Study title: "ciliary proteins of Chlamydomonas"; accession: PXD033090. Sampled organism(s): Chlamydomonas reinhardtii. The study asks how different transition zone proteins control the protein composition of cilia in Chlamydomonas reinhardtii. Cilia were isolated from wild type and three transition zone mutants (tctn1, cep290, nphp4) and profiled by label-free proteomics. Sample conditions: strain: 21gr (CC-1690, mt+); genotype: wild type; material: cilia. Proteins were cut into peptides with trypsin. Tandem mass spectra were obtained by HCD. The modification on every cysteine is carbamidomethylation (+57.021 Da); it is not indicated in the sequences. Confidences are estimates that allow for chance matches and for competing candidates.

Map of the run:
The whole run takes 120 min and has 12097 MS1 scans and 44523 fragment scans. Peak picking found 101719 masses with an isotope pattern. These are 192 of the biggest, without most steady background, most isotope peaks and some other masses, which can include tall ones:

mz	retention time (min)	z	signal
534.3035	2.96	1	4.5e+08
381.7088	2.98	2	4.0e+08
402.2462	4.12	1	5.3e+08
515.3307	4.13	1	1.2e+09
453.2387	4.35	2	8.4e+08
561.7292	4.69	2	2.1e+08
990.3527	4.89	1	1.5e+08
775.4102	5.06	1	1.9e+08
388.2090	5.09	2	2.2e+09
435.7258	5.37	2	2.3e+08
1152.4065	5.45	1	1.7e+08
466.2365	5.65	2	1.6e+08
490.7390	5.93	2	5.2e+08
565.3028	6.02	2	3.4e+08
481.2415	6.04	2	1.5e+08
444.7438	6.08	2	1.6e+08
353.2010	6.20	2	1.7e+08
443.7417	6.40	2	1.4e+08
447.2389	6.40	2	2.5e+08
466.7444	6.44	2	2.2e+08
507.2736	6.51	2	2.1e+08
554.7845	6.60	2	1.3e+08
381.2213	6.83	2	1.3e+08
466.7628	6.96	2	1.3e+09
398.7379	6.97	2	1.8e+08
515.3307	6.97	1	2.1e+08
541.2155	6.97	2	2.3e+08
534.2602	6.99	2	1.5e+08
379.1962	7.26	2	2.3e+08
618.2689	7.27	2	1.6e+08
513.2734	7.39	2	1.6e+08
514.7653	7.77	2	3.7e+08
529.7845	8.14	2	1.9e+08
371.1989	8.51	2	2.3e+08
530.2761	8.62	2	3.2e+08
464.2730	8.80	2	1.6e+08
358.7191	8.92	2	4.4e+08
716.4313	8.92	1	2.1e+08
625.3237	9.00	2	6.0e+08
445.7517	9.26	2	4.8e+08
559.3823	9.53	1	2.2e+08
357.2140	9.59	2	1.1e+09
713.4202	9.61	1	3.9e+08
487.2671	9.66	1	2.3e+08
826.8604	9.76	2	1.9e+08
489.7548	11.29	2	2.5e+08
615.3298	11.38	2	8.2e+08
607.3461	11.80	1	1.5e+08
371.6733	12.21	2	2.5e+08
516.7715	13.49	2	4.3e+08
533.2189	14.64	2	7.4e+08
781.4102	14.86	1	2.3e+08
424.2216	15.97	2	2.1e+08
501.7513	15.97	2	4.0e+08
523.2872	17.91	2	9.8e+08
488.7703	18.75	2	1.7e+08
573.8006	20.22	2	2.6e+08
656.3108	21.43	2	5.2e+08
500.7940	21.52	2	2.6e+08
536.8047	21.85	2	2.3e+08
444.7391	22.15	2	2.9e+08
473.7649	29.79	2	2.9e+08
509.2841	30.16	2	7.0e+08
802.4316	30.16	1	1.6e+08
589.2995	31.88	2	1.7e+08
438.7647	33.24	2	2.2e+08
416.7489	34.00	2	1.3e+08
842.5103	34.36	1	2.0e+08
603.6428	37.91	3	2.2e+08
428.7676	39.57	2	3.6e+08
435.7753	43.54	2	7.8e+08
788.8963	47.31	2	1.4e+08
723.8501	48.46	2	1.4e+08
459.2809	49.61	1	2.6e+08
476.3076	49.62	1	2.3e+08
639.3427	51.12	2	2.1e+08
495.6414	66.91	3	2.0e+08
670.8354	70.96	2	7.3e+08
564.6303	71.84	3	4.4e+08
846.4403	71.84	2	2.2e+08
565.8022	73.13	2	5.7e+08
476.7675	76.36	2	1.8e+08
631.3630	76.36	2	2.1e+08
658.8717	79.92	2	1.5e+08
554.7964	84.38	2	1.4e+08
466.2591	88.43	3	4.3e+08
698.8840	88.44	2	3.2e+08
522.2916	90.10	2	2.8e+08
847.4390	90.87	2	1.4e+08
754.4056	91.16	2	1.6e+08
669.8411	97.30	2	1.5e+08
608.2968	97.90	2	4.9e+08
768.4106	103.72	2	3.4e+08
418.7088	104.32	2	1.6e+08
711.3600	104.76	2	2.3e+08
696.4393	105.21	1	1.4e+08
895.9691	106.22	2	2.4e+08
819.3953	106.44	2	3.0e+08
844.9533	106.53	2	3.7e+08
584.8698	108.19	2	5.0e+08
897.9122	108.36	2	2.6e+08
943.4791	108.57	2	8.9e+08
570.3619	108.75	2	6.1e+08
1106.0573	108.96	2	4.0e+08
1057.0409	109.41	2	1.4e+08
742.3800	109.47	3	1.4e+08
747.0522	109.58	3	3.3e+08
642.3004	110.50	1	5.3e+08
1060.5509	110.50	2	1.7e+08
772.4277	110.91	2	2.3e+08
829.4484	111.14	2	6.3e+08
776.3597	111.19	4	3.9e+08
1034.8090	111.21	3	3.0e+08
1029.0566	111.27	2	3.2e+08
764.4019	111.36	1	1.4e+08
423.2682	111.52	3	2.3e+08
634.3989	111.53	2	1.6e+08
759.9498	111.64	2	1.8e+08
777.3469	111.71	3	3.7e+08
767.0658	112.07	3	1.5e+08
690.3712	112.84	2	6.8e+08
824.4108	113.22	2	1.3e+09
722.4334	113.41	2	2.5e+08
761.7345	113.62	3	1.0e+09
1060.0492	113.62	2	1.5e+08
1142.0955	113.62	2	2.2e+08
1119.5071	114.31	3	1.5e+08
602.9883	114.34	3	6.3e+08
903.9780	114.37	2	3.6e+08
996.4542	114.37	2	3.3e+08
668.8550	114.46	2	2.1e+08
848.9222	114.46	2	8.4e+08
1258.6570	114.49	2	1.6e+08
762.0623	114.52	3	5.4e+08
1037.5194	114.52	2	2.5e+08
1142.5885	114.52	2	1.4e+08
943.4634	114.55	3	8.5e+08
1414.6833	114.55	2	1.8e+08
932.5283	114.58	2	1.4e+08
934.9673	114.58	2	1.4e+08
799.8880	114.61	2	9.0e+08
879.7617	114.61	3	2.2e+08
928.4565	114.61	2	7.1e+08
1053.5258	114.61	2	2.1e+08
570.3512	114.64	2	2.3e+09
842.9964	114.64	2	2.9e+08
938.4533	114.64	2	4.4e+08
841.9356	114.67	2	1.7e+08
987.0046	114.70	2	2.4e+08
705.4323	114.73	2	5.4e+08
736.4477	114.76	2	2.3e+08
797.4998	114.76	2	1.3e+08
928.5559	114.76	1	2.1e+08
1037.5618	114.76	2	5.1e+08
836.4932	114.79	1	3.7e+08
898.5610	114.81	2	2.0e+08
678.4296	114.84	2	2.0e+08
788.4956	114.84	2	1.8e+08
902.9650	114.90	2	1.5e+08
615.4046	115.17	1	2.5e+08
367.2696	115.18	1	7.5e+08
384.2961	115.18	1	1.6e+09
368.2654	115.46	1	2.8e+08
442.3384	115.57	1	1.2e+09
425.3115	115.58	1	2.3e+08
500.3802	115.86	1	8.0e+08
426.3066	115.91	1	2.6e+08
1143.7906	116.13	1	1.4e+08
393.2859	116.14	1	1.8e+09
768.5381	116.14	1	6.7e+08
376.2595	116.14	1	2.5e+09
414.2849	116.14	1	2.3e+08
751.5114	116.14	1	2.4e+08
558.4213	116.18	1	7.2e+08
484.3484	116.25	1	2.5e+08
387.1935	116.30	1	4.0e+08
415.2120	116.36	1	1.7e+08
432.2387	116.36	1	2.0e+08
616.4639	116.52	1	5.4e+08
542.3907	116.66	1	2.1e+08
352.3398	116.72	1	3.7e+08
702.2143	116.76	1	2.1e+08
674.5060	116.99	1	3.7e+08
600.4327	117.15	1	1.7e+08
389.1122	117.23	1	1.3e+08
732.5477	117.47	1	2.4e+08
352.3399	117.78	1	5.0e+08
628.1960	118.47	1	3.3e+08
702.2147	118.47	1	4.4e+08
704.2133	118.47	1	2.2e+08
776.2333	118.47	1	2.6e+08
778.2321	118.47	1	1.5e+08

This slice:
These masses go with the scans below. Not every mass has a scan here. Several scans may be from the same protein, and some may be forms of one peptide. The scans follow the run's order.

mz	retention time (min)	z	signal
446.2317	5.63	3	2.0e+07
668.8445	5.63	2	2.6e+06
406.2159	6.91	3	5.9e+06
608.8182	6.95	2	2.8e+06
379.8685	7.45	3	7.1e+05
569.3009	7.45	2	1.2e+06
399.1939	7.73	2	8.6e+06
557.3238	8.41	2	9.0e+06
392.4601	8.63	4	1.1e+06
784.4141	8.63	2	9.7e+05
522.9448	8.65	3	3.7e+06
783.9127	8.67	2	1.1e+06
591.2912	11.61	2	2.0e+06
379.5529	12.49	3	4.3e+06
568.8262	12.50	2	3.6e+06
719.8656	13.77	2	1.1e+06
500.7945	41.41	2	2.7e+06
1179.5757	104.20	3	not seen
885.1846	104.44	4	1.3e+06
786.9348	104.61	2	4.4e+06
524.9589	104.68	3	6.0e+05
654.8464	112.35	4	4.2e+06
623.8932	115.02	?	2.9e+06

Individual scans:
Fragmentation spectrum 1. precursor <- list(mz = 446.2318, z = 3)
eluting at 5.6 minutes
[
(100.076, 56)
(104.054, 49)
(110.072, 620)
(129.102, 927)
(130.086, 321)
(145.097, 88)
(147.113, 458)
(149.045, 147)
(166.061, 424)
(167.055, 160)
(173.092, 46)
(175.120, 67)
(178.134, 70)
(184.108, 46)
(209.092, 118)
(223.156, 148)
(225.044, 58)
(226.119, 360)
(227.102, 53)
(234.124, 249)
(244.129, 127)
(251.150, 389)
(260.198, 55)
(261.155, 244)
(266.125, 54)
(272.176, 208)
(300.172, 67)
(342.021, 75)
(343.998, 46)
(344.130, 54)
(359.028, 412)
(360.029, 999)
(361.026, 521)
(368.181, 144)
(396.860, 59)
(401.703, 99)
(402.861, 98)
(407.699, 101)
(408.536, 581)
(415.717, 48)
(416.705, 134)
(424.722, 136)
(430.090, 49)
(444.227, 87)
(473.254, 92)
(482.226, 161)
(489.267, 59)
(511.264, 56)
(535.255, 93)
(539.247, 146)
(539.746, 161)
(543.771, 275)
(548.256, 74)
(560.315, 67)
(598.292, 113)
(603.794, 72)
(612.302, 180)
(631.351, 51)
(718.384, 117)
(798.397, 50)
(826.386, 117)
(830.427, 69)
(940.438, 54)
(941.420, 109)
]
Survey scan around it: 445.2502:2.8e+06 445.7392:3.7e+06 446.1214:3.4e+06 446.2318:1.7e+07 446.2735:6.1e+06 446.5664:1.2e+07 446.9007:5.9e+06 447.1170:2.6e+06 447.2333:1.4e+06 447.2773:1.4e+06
Peptide call: IHQRPESPMNK [0.99]
From: Kinesin motor domain-containing protein (CHLRE_12g546100v5, A0A2K3D6I6)
Ions assigned:
m/z 104.05: immonium M
m/z 110.07: immonium H
m/z 129.10: y1-H2O
m/z 130.09: y1-NH3
m/z 147.11: y1
m/z 223.16: a2
m/z 244.13: y2-NH3
m/z 251.15: b2
m/z 261.16: y2
m/z 408.54: y10+++
m/z 415.72: b7-H2O++
m/z 424.72: b7++
m/z 473.25: b8++
m/z 511.26: internal QRPE
m/z 535.26: y9-NH3++
m/z 543.77: y9++
m/z 603.79: y10-NH3++
m/z 612.30: y10++
m/z 830.43: b7-H2O

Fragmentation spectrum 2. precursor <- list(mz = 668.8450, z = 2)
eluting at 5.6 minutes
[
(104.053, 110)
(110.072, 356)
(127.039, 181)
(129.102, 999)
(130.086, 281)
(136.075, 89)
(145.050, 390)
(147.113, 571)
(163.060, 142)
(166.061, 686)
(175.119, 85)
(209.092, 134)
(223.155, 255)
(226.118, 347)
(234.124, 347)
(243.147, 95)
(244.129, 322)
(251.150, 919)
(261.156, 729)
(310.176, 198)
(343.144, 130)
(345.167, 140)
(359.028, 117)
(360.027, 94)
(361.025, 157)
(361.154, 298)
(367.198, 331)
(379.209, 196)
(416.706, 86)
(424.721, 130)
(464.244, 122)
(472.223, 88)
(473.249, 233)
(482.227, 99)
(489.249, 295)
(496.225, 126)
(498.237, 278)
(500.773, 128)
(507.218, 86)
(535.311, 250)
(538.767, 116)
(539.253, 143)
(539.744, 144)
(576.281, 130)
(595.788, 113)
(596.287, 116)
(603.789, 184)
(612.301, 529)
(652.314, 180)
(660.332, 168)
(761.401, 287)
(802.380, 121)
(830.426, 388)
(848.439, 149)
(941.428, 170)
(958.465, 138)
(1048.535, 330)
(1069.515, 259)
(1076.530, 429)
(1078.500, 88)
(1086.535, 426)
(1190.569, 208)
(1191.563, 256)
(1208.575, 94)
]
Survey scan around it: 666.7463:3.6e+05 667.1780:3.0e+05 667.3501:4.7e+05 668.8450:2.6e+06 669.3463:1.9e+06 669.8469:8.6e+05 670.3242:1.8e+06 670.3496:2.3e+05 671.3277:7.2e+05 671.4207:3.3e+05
Same neutral mass as scan 1, at another charge and at about the same time. Shared peaks include scan 1's b2, b7++, b8++, y1, y2 and y10++.
Peptide call: IHQRPESPMNK [0.99]
From: Kinesin motor domain-containing protein (CHLRE_12g546100v5, A0A2K3D6I6)
Ions assigned:
m/z 104.05: immonium M
m/z 110.07: immonium H
m/z 129.10: y1-H2O
m/z 130.09: y1-NH3
m/z 147.11: y1
m/z 223.16: a2
m/z 243.15: y2-H2O
m/z 244.13: y2-NH3
m/z 251.15: b2
m/z 261.16: y2
m/z 343.14: internal PMN
m/z 379.21: b3
m/z 424.72: b7++
m/z 464.24: b8-H2O++
m/z 472.22: y4-NH3
m/z 473.25: b8++
m/z 489.25: y4
m/z 535.31: b4
m/z 538.77: b9++
m/z 576.28: y5
m/z 595.79: b10++
m/z 596.29: b10++ iso1
m/z 603.79: y10-NH3++
m/z 612.30: y10++
m/z 660.33: precursor-NH3++
m/z 761.40: b6
m/z 802.38: y7
m/z 830.43: b7-H2O
m/z 848.44: b7
m/z 1048.54: a9
m/z 1069.52: y9-NH3
m/z 1076.53: b9
m/z 1086.54: y9
m/z 1190.57: b10
m/z 1191.56: b10 iso1

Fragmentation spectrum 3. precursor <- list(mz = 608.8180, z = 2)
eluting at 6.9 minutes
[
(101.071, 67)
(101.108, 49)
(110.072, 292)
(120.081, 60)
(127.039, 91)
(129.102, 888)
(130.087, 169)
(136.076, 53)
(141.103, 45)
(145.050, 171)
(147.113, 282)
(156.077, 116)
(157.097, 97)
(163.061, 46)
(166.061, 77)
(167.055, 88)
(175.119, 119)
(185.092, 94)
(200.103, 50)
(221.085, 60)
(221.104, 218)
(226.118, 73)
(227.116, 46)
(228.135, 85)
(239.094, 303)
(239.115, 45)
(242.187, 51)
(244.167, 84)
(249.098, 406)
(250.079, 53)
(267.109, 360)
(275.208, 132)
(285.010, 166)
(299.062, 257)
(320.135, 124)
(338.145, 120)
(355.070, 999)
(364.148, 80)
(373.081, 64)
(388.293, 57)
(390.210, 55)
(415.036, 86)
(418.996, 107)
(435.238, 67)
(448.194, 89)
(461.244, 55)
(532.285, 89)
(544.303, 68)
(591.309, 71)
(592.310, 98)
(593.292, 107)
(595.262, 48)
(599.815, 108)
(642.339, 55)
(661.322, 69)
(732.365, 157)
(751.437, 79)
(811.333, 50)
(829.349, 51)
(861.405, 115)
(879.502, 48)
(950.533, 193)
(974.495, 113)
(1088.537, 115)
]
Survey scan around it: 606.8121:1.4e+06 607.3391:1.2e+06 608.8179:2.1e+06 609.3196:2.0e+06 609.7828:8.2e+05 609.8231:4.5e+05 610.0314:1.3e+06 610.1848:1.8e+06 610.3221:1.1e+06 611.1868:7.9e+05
Peptide call: EHAQFSEIKK [0.90]
From: Kinesin motor domain-containing protein (CHLRE_12g546100v5, A0A2K3D6I6)
Ions assigned:
m/z 101.07: immonium Q
m/z 101.11: immonium K
m/z 110.07: immonium H
m/z 120.08: immonium F
m/z 129.10: y1-H2O
m/z 130.09: y1-NH3
m/z 147.11: y1
m/z 239.12: a2
m/z 249.10: b2-H2O
m/z 267.11: b2
m/z 275.21: y2
m/z 320.14: b3-H2O
m/z 338.15: b3
m/z 364.15: internal FSE
m/z 388.29: y3
m/z 448.19: b4-H2O
m/z 544.30: y9++
m/z 595.26: b5-H2O
m/z 599.82: precursor-H2O++
m/z 751.44: y6
m/z 811.33: b7-H2O
m/z 829.35: b7
m/z 879.50: y7
m/z 950.53: y8

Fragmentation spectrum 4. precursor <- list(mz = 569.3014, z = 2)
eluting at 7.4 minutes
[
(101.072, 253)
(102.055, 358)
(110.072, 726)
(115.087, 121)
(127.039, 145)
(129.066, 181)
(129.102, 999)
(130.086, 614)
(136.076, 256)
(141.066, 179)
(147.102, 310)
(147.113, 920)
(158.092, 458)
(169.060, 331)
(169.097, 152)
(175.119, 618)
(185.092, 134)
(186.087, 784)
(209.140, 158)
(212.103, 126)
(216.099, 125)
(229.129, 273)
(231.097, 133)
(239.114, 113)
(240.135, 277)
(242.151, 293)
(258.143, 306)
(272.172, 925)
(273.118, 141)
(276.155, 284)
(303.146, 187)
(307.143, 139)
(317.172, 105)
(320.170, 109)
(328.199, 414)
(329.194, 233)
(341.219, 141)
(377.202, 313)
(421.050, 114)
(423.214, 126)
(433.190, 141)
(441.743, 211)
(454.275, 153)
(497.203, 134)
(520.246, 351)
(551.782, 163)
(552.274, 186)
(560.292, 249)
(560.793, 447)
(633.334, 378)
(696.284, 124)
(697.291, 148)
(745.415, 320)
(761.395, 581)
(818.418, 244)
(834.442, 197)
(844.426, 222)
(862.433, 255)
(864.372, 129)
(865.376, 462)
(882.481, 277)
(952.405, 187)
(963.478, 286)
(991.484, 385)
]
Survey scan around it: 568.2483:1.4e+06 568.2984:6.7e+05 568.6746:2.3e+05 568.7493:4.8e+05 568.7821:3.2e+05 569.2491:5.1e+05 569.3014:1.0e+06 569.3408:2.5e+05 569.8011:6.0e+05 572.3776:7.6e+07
Peptide call: YRAELQTEK [0.99]
From: Kinesin motor domain-containing protein (CHLRE_12g546100v5, A0A2K3D6I6)
Ions assigned:
m/z 101.07: immonium Q
m/z 102.06: immonium E
m/z 129.10: y1-H2O
m/z 130.09: y1-NH3
m/z 136.08: immonium Y
m/z 147.11: y1
m/z 258.14: y2-H2O
m/z 276.16: y2
m/z 303.15: b2-NH3
m/z 317.17: b5++
m/z 320.17: b2
m/z 377.20: y3
m/z 423.21: b7-NH3++
m/z 520.25: b4
m/z 560.29: precursor-H2O++
m/z 560.79: precursor-NH3++
m/z 633.33: b5
m/z 761.40: b6
m/z 818.42: y7
m/z 834.44: a7
m/z 844.43: b7-H2O
m/z 862.43: b7
m/z 991.48: b8

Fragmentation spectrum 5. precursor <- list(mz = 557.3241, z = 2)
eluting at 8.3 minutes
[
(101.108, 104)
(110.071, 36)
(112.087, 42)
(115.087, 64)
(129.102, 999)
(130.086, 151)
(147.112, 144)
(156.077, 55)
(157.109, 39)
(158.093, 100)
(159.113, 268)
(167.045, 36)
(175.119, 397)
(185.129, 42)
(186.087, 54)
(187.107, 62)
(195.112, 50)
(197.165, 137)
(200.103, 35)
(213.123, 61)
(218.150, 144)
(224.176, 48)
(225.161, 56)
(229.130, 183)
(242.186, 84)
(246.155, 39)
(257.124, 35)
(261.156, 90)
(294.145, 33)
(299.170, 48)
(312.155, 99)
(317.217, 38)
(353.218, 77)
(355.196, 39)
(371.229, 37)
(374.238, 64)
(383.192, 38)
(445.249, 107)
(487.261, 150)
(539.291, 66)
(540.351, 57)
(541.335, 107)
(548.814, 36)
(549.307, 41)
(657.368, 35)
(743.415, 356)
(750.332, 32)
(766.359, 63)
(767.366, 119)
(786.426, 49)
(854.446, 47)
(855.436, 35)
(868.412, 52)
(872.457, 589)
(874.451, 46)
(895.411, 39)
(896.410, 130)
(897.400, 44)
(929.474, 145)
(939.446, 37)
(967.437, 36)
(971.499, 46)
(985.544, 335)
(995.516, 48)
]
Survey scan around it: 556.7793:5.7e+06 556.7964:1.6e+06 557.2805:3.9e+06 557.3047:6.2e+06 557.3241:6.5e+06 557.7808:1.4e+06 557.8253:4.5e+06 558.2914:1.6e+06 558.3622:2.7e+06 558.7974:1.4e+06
Peptide call: KLEGQLAQAR [0.99]
From: Kinesin motor domain-containing protein (CHLRE_12g546100v5, A0A2K3D6I6)
Ions assigned:
m/z 101.11: a1
m/z 112.09: immonium R-NH3
m/z 157.11: y1-H2O
m/z 158.09: y1-NH3
m/z 175.12: y1
m/z 224.18: b2-H2O
m/z 225.16: b2-NH3
m/z 229.13: y2-NH3
m/z 242.19: b2
m/z 246.16: y2
m/z 299.17: internal GQL
m/z 353.22: b3-H2O
m/z 371.23: b3
m/z 445.25: y4
m/z 548.81: precursor-NH3++
m/z 743.42: y7
m/z 854.45: y8-H2O
m/z 855.44: y8-NH3
m/z 872.46: y8
m/z 985.54: y9

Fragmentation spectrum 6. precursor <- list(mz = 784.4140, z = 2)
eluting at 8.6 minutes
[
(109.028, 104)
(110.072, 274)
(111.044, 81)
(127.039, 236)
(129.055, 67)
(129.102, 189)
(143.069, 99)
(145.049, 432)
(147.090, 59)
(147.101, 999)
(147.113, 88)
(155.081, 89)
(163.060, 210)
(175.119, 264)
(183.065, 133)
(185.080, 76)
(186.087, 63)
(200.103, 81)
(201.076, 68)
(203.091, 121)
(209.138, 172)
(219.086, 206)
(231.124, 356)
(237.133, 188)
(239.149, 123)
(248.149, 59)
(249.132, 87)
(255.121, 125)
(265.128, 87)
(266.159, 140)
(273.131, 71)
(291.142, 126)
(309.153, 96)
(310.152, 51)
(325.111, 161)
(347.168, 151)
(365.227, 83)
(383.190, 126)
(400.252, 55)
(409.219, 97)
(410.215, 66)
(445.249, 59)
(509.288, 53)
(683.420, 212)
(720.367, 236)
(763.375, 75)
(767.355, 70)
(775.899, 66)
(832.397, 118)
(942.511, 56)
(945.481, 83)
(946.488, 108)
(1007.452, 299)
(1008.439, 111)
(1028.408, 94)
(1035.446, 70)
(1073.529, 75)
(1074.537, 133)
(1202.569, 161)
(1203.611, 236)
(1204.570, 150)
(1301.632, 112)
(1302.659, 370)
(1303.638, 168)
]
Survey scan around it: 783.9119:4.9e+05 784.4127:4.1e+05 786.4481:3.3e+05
Peptide call: KHVEQLMQQQAAR at M+1 [0.90]
From: Kinesin motor domain-containing protein (CHLRE_12g546100v5, A0A2K3D6I6)
Ions assigned:
m/z 110.07: immonium H
m/z 175.12: y1
m/z 248.15: b2-H2O
m/z 249.13: b2-NH3
m/z 266.16: b2
m/z 365.23: b3
m/z 445.25: y4
m/z 832.40: y7
m/z 945.48: y8
m/z 946.49: y8 iso1
m/z 1073.53: y9
m/z 1074.54: y9 iso1
m/z 1202.57: y10
m/z 1301.63: y11
m/z 1303.64: b11-H2O

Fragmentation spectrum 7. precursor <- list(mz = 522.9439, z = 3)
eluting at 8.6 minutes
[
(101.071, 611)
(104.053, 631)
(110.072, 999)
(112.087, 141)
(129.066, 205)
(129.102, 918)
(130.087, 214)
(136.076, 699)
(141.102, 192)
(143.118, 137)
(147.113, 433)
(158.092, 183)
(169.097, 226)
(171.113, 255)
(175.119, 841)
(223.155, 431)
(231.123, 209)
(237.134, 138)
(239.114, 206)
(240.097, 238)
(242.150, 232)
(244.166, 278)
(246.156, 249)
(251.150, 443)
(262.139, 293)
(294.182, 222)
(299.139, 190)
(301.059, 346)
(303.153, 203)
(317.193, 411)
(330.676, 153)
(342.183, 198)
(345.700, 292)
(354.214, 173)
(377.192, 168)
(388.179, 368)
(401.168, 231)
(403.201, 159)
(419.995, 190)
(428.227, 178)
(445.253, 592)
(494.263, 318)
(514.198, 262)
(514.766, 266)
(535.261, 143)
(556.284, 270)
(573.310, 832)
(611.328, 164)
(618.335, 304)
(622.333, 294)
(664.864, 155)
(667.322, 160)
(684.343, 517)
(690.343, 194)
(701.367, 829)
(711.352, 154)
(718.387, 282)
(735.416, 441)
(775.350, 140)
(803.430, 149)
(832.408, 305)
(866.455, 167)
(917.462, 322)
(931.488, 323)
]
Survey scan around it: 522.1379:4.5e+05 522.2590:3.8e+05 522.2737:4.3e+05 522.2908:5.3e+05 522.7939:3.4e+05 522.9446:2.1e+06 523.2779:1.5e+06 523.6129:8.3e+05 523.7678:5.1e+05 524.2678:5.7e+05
Peptide call: KHVEQLMQQQAAR [0.99]
From: Kinesin motor domain-containing protein (CHLRE_12g546100v5, A0A2K3D6I6)
Ions assigned:
m/z 101.07: immonium Q
m/z 104.05: immonium M
m/z 110.07: immonium H
m/z 112.09: immonium R-NH3
m/z 158.09: y1-NH3
m/z 175.12: y1
m/z 237.13: internal HV
m/z 242.15: internal QL
m/z 246.16: y2
m/z 303.15: b5-NH3++
m/z 317.19: y3
m/z 428.23: y4-NH3
m/z 445.25: y4
m/z 556.28: y5-NH3
m/z 573.31: y5
m/z 622.33: b5
m/z 684.34: y6-NH3
m/z 701.37: y6
m/z 711.35: y12-NH3++
m/z 718.39: b6-NH3
m/z 735.42: b6
m/z 832.41: y7
m/z 866.46: b7

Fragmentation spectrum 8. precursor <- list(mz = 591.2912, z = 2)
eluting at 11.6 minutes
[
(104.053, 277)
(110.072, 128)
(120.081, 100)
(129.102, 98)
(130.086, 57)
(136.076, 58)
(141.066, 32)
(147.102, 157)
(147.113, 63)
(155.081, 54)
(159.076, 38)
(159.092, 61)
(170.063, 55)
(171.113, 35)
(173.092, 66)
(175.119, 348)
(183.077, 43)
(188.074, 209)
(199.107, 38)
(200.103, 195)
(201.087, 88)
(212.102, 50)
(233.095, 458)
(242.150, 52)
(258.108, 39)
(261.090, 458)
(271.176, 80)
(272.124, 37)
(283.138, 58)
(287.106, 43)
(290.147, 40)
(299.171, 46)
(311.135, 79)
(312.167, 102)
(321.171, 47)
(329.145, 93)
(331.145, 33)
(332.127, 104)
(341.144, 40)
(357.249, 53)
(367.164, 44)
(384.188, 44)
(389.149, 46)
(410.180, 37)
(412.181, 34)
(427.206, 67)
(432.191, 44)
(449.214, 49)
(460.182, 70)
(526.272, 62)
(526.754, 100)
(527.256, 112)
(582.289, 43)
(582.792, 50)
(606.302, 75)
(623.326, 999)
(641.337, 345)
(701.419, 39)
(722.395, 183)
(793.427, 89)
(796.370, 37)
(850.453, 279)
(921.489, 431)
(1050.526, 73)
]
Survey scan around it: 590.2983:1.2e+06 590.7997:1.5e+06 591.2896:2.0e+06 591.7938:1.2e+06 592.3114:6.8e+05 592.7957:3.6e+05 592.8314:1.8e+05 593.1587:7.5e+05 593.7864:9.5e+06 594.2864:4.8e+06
Peptide call: MEAGAVPVHDR [0.99]
From: Kinesin motor domain-containing protein (CHLRE_12g546100v5, A0A2K3D6I6)
Ions assigned:
m/z 104.05: immonium M
m/z 110.07: immonium H
m/z 171.11: internal AV
m/z 173.09: internal EA-CO
m/z 175.12: y1
m/z 183.08: internal EA-H2O
m/z 200.10: internal AGA
m/z 201.09: internal EA
m/z 233.10: a2
m/z 258.11: internal EAG
m/z 261.09: b2
m/z 290.15: y2
m/z 299.17: internal AGAV
m/z 312.17: y5++
m/z 329.15: internal EAGA
m/z 332.13: b3
m/z 389.15: b4
m/z 410.18: y3-NH3
m/z 427.21: y3
m/z 432.19: a5
m/z 449.21: internal PVHD
m/z 460.18: b5
m/z 526.27: y4
m/z 582.29: precursor-H2O++
m/z 582.79: precursor-H2O++ iso1
m/z 606.30: y5-NH3
m/z 623.33: y5
m/z 722.40: y6
m/z 793.43: y7
m/z 850.45: y8
m/z 921.49: y9
m/z 1050.53: y10

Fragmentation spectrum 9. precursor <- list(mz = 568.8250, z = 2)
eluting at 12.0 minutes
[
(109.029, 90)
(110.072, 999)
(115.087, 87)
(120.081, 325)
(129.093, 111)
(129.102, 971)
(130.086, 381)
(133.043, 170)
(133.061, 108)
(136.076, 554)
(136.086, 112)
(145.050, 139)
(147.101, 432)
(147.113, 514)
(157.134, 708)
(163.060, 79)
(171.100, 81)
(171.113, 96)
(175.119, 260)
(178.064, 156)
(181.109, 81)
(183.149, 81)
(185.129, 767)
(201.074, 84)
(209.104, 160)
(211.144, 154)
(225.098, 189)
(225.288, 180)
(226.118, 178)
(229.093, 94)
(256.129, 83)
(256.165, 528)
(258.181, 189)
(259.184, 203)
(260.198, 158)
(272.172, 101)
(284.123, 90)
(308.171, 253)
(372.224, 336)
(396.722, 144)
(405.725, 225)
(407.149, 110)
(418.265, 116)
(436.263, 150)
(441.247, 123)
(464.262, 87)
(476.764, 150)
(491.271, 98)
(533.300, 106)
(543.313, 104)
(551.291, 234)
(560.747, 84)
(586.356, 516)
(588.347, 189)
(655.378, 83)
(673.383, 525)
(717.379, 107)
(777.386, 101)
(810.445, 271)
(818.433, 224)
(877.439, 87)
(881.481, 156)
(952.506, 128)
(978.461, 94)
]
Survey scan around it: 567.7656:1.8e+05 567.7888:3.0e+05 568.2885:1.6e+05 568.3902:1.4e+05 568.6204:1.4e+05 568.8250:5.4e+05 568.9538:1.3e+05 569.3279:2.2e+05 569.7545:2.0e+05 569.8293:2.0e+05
Peptide call: ALAAHSPAGTLK [0.99]
From: Kinesin motor domain-containing protein (CHLRE_12g546100v5, A0A2K3D6I6)
Ions assigned:
m/z 110.07: immonium H
m/z 129.10: y1-H2O
m/z 130.09: y1-NH3
m/z 147.11: y1
m/z 157.13: a2
m/z 181.11: internal AH-CO
m/z 185.13: b2
m/z 209.10: internal AH
m/z 225.10: internal HS
m/z 226.12: internal PAG
m/z 256.13: internal SPA
m/z 256.17: b3
m/z 260.20: y2
m/z 396.72: y8-H2O++
m/z 405.73: y8++
m/z 418.27: y4
m/z 436.26: a5
m/z 441.25: y9++
m/z 464.26: b5
m/z 476.76: y10++
m/z 533.30: y11++
m/z 551.29: b6
m/z 586.36: y6
m/z 655.38: y7-H2O
m/z 673.38: y7
m/z 810.45: y8
m/z 877.44: b10
m/z 881.48: y9
m/z 952.51: y10

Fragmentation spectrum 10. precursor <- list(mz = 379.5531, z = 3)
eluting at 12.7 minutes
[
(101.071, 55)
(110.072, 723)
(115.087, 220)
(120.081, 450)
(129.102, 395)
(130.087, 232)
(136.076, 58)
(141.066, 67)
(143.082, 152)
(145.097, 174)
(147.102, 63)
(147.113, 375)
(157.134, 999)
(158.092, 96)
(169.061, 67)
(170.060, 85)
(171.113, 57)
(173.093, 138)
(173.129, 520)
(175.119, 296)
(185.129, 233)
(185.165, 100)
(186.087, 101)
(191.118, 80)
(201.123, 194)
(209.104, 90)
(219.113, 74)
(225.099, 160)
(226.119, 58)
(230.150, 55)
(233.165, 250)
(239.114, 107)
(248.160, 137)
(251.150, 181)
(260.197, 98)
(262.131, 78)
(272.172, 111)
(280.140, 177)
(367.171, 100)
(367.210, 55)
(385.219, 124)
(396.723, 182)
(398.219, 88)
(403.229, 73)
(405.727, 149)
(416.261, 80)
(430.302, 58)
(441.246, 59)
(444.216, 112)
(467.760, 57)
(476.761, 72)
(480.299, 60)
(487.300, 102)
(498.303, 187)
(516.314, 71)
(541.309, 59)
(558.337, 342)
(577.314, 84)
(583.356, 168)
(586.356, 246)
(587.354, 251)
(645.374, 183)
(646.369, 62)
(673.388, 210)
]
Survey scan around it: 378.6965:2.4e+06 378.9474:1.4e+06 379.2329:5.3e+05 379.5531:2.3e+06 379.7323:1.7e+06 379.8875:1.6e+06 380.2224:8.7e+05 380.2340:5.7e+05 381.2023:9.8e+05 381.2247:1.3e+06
The same neutral mass as scan 9, in a different charge state. The peaks in common include that scan's b2, y1, y2, y6, y7, y8++, y9++ and y10++.
Peptide call: ALAAHSPAGTLK [0.99]
From: Kinesin motor domain-containing protein (CHLRE_12g546100v5, A0A2K3D6I6)
Ions assigned:
m/z 110.07: immonium H
m/z 129.10: y1-H2O
m/z 130.09: y1-NH3
m/z 147.11: y1
m/z 157.13: a2
m/z 185.13: b2
m/z 201.12: y4-NH3++
m/z 226.12: internal PAG
m/z 260.20: y2
m/z 280.14: internal AAH
m/z 367.17: internal AAHS
m/z 396.72: y8-H2O++
m/z 405.73: y8++
m/z 441.25: y9++
m/z 467.76: y10-H2O++
m/z 476.76: y10++
m/z 586.36: y6
m/z 673.39: y7

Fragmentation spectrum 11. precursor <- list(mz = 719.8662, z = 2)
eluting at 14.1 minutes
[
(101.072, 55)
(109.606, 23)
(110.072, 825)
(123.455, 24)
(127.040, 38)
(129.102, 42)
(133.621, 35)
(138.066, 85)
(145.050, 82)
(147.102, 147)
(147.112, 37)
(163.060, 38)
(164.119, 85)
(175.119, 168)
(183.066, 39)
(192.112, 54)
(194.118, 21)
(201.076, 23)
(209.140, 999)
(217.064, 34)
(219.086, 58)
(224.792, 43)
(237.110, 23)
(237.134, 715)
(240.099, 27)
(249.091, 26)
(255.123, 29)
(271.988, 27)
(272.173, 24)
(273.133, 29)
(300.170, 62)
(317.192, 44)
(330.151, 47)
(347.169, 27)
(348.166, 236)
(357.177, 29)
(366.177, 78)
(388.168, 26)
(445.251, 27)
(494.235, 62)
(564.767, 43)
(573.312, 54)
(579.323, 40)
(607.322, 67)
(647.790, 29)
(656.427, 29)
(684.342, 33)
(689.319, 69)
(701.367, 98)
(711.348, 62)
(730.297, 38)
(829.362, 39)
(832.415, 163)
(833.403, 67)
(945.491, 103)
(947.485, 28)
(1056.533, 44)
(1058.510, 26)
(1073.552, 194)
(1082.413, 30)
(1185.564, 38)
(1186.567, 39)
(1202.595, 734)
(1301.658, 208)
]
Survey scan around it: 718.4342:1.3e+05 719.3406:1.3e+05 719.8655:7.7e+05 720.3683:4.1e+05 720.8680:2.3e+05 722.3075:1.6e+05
Against scan 7, this peptide measures about 128.09 Da lighter. Shared peaks include scan 7's y1, y3, y4, y5, y6 and y7. Shifted by that mass: that scan's b5 to 494.24 (b4 here), b6 to 607.32 (b5 here).
Peptide call: HVEQLMQQQAAR [0.99]
From: Kinesin motor domain-containing protein (CHLRE_12g546100v5, A0A2K3D6I6)
Ions assigned:
m/z 101.07: immonium Q
m/z 110.07: immonium H
m/z 175.12: y1
m/z 209.14: a2
m/z 237.13: b2
m/z 300.17: y3-NH3
m/z 317.19: y3
m/z 348.17: b3-H2O
m/z 357.18: internal VEQ
m/z 366.18: b3
m/z 445.25: y4
m/z 494.24: b4
m/z 573.31: y5
m/z 579.32: a5
m/z 607.32: b5
m/z 684.34: y6-NH3
m/z 701.37: y6
m/z 711.35: precursor-NH3++
m/z 832.42: y7
m/z 945.49: y8
m/z 1056.53: y9-NH3
m/z 1073.55: y9
m/z 1185.56: y10-NH3
m/z 1186.57: y10-NH3 iso1
m/z 1202.60: y10
m/z 1301.66: y11

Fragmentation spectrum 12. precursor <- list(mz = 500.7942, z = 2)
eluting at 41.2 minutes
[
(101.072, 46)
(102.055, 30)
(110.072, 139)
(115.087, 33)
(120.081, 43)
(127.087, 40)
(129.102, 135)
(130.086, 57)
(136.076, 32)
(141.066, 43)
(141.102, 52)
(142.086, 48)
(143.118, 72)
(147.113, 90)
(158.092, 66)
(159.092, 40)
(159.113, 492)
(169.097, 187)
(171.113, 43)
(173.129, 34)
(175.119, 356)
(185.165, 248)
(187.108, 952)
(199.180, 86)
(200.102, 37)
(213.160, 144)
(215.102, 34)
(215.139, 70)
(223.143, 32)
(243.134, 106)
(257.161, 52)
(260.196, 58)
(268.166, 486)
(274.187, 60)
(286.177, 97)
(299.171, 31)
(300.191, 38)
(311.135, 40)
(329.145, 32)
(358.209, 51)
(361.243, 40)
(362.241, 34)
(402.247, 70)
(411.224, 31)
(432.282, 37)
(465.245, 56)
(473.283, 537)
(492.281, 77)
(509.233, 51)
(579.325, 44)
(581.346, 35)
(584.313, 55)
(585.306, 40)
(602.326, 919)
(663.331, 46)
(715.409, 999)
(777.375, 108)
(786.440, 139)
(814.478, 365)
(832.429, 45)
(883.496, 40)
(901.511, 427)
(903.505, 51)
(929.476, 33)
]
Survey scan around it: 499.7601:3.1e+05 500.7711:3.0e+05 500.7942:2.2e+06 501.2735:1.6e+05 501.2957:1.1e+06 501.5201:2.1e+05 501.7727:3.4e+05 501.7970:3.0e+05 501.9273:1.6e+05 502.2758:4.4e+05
Peptide call: VSVLEAQVR [0.99]
From: Kinesin motor domain-containing protein (CHLRE_12g546100v5, A0A2K3D6I6)
Ions assigned:
m/z 101.07: immonium Q
m/z 102.06: immonium E
m/z 158.09: y1-NH3
m/z 159.11: a2
m/z 169.10: b2-H2O
m/z 175.12: y1
m/z 185.17: internal VL-CO
m/z 187.11: b2
m/z 200.10: internal AQ
m/z 213.16: internal VL
m/z 215.14: internal LE-CO
m/z 243.13: internal LE
m/z 257.16: y2-NH3
m/z 268.17: b3-H2O
m/z 274.19: y2
m/z 286.18: b3
m/z 299.17: internal AQV
m/z 300.19: internal SVL
m/z 311.14: internal EAQ-H2O
m/z 329.15: internal EAQ
m/z 358.21: y6++
m/z 402.25: y3
m/z 473.28: y4
m/z 492.28: precursor-NH3++
m/z 584.31: y5-H2O
m/z 602.33: y5
m/z 715.41: y6
m/z 814.48: y7
m/z 883.50: y8-H2O
m/z 901.51: y8

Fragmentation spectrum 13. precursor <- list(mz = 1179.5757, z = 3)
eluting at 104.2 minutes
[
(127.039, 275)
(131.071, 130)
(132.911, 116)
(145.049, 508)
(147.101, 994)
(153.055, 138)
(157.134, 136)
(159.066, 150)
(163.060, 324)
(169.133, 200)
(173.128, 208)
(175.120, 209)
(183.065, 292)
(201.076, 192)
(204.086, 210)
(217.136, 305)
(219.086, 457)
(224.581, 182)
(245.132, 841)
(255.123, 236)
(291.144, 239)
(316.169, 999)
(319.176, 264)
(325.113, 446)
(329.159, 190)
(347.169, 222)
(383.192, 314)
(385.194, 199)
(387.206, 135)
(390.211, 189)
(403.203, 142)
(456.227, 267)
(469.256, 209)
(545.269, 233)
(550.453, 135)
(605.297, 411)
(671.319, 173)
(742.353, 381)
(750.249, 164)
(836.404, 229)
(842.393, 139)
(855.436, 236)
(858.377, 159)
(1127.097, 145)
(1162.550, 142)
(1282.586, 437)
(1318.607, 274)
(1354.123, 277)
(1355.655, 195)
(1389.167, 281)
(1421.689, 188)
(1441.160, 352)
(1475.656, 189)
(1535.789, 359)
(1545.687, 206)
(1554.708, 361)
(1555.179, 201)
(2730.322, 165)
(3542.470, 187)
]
Peptide call: LMAISAATAAAGGSTAGSSTGGLSANQSTTSLHNTASGR at M+1 [0.50] or LMAISAATAAAGGSTAGSSTGGLSAN[Deamidated]QSTTSLHNTASGR [0.30] or LMAISAATAAAGGSTAGSSTGGLSANQ[Deamidated]STTSLHNTASGR [0.10]
From: Kinesin motor domain-containing protein (CHLRE_12g546100v5, A0A2K3D6I6)
Ions assigned, taking the likeliest candidate:
m/z 175.12: y1
m/z 217.14: a2
m/z 245.13: b2
m/z 316.17: b3
m/z 319.18: y3
m/z 390.21: y4
m/z 403.20: internal MAIS
m/z 605.30: y6
m/z 671.32: y13-H2O++
m/z 742.35: y7
m/z 855.44: y8
m/z 1282.59: y28++
m/z 1389.17: y31++

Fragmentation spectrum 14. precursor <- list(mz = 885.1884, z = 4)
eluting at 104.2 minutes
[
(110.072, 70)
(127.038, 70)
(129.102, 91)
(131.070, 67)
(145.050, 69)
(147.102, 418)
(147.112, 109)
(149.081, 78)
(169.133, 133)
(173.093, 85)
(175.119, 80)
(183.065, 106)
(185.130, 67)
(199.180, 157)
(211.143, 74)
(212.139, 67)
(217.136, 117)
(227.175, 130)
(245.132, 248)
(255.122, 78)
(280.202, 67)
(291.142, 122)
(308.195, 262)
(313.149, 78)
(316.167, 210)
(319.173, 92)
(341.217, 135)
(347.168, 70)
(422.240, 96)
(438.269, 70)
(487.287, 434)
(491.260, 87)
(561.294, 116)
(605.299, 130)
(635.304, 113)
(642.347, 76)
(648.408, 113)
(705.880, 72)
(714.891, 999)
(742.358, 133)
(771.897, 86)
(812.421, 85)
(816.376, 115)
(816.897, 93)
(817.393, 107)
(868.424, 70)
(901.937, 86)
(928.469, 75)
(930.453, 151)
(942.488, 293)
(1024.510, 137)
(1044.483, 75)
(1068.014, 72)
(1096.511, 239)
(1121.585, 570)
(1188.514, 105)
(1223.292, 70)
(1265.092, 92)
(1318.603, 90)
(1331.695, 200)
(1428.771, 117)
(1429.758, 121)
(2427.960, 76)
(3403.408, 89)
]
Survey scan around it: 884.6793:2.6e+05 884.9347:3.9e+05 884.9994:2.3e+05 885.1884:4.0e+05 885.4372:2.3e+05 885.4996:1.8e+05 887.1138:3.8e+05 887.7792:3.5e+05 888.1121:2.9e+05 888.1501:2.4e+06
Peptide call: LMAISAATAAAGGSTAGSSTGGLSAN[Deamidated]QSTTSLHNTASGR at M+1 [0.70] or LMAISAATAAAGGSTAGSSTGGLSANQ[Deamidated]STTSLHNTASGR at M+1 [0.20]
From: Kinesin motor domain-containing protein (CHLRE_12g546100v5, A0A2K3D6I6)
Ions assigned, taking the likeliest candidate:
m/z 110.07: immonium H
m/z 175.12: y1
m/z 217.14: a2
m/z 245.13: b2
m/z 316.17: b3
m/z 319.17: y3
m/z 491.26: y5
m/z 605.30: y6
m/z 742.36: y7
m/z 812.42: b9-H2O
m/z 816.90: y16++
m/z 817.39: y16++ iso1
m/z 901.94: y18++
m/z 930.45: y19++
m/z 942.49: y9
m/z 1068.01: y22++
m/z 1096.51: y23++
m/z 1318.60: y29++

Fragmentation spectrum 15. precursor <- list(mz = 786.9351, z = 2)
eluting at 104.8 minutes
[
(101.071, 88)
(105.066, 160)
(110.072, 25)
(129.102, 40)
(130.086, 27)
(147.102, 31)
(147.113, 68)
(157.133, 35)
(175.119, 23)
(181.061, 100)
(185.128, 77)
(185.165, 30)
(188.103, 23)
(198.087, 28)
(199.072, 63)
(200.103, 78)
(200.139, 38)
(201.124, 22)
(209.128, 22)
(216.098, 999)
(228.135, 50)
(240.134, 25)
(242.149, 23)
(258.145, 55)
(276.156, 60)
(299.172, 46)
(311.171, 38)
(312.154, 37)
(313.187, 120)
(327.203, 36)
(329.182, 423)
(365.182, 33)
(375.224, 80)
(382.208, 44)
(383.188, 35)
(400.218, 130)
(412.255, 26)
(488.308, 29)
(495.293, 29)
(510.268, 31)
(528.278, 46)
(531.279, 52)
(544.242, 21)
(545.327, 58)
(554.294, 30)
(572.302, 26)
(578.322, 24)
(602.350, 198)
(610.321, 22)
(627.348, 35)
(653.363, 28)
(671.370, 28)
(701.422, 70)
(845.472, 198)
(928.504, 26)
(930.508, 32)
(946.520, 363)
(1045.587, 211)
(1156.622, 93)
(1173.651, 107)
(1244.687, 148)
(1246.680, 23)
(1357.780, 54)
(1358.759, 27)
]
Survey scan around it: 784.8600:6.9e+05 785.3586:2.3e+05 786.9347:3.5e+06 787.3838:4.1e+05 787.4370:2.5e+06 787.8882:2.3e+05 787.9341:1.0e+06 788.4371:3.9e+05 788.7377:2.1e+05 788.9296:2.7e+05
Peptide call: SQLAQVTGSVGGLVEK [0.99]
From: Kinesin motor domain-containing protein (CHLRE_12g546100v5, A0A2K3D6I6)
Ions assigned:
m/z 101.07: immonium Q
m/z 129.10: y1-H2O
m/z 130.09: y1-NH3
m/z 147.11: y1
m/z 157.13: internal LA-CO
m/z 185.13: internal LA
m/z 188.10: a2
m/z 198.09: b2-H2O
m/z 199.07: b2-NH3
m/z 200.10: internal AQ
m/z 200.14: internal QV-CO
m/z 201.12: internal VT
m/z 216.10: b2
m/z 228.14: internal QV
m/z 242.15: internal QL
m/z 258.15: y2-H2O
m/z 276.16: y2
m/z 299.17: internal AQV
m/z 311.17: b3-H2O
m/z 312.15: b3-NH3
m/z 313.19: internal QLA
m/z 327.20: internal VGGL
m/z 329.18: b3
m/z 375.22: y3
m/z 382.21: b4-H2O
m/z 400.22: b4
m/z 412.26: internal LAQV
m/z 488.31: y4
m/z 510.27: b5-H2O
m/z 528.28: b5
m/z 545.33: y5
m/z 578.32: y12-H2O++
m/z 602.35: y6
m/z 610.32: b6-NH3
m/z 627.35: b6
m/z 701.42: y7
m/z 845.47: y9
m/z 928.50: y10-H2O
m/z 946.52: y10
m/z 1045.59: y11
m/z 1156.62: y12-NH3
m/z 1173.65: y12
m/z 1244.69: y13
m/z 1357.78: y14

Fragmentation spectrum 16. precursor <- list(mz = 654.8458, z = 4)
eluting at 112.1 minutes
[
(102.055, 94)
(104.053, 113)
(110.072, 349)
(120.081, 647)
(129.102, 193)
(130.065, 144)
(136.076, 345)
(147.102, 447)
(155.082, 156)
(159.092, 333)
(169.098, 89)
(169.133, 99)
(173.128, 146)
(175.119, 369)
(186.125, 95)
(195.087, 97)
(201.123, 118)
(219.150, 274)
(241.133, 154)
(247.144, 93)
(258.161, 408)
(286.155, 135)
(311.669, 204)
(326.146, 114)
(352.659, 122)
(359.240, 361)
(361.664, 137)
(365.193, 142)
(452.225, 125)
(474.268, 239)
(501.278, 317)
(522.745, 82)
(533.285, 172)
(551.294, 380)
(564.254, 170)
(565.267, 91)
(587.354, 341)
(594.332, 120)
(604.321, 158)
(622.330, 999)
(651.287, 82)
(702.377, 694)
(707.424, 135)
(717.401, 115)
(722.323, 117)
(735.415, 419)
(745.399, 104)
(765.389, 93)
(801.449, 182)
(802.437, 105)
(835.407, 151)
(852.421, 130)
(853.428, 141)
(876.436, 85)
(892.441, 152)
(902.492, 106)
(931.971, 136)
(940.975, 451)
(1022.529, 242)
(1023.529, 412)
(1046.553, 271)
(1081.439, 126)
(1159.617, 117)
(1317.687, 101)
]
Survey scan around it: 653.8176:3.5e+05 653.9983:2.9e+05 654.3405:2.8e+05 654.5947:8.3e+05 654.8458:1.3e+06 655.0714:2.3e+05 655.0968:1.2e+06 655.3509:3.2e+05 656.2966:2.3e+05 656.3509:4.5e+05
Peptide call: HGGLSVALPGSGAGHSALGSTVDLDALR at M+1 [0.99]
From: Kinesin motor domain-containing protein (CHLRE_12g546100v5, A0A2K3D6I6)
Ions assigned:
m/z 110.07: immonium H
m/z 155.08: internal PG
m/z 173.13: internal LS-CO
m/z 175.12: y1
m/z 195.09: b2
m/z 201.12: internal LS
m/z 311.67: b7++
m/z 359.24: y3
m/z 365.19: b4
m/z 452.23: b5
m/z 474.27: y4
m/z 533.29: b6-H2O
m/z 551.29: b6
m/z 587.35: y5
m/z 594.33: a7
m/z 604.32: b7-H2O
m/z 622.33: b7
m/z 702.38: y6
m/z 707.42: a8
m/z 717.40: b8-H2O
m/z 735.42: b8
m/z 801.45: y7
m/z 892.44: y19++
m/z 902.49: y8
m/z 931.97: y20-H2O++
m/z 940.98: y20++
m/z 1046.55: y10
m/z 1317.69: y13

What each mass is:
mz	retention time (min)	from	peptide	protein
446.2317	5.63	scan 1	IHQRPESPMNK	Kinesin motor domain-containing protein (A0A2K3D6I6)
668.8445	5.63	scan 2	IHQRPESPMNK	Kinesin motor domain-containing protein (A0A2K3D6I6)
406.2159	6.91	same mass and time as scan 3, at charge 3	EHAQFSEIKK	Kinesin motor domain-containing protein (A0A2K3D6I6)
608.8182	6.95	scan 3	EHAQFSEIKK	Kinesin motor domain-containing protein (A0A2K3D6I6)
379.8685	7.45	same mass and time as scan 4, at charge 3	YRAELQTEK	Kinesin motor domain-containing protein (A0A2K3D6I6)
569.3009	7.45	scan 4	YRAELQTEK	Kinesin motor domain-containing protein (A0A2K3D6I6)
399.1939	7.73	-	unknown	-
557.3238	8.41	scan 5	KLEGQLAQAR	Kinesin motor domain-containing protein (A0A2K3D6I6)
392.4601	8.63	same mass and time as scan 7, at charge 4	KHVEQLMQQQAAR	Kinesin motor domain-containing protein (A0A2K3D6I6)
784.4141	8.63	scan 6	KHVEQLMQQQAAR at M+1	Kinesin motor domain-containing protein (A0A2K3D6I6)
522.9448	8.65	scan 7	KHVEQLMQQQAAR	Kinesin motor domain-containing protein (A0A2K3D6I6)
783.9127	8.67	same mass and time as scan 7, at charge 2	KHVEQLMQQQAAR	Kinesin motor domain-containing protein (A0A2K3D6I6)
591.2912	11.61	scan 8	MEAGAVPVHDR	Kinesin motor domain-containing protein (A0A2K3D6I6)
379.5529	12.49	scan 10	ALAAHSPAGTLK	Kinesin motor domain-containing protein (A0A2K3D6I6)
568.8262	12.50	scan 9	ALAAHSPAGTLK	Kinesin motor domain-containing protein (A0A2K3D6I6)
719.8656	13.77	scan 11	HVEQLMQQQAAR	Kinesin motor domain-containing protein (A0A2K3D6I6)
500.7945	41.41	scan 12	VSVLEAQVR	Kinesin motor domain-containing protein (A0A2K3D6I6)
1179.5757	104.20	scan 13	LMAISAATAAAGGSTAGSSTGGLSANQSTTSLHNTASGR at M+1 (uncertain)	Kinesin motor domain-containing protein (A0A2K3D6I6)
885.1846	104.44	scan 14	LMAISAATAAAGGSTAGSSTGGLSAN[Deamidated]QSTTSLHNTASGR at M+1 (uncertain)	Kinesin motor domain-containing protein (A0A2K3D6I6)
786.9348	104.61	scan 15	SQLAQVTGSVGGLVEK	Kinesin motor domain-containing protein (A0A2K3D6I6)
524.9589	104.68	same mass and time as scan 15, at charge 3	SQLAQVTGSVGGLVEK	Kinesin motor domain-containing protein (A0A2K3D6I6)
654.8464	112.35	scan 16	HGGLSVALPGSGAGHSALGSTVDLDALR at M+1	Kinesin motor domain-containing protein (A0A2K3D6I6)
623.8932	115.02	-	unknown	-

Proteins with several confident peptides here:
- Scans 1, 2, 3, 4, 5, 6, 7, 8, 9, 10, 11, 12, 13, 14, 15 and 16: 12 peptides of Kinesin motor domain-containing protein (CHLRE_12g546100v5, A0A2K3D6I6). These scans cover residues 577-595, 623-632, 678-693, 710-722, 791-801, 838-904, 942-950 and 966-988 of its 1054 residues.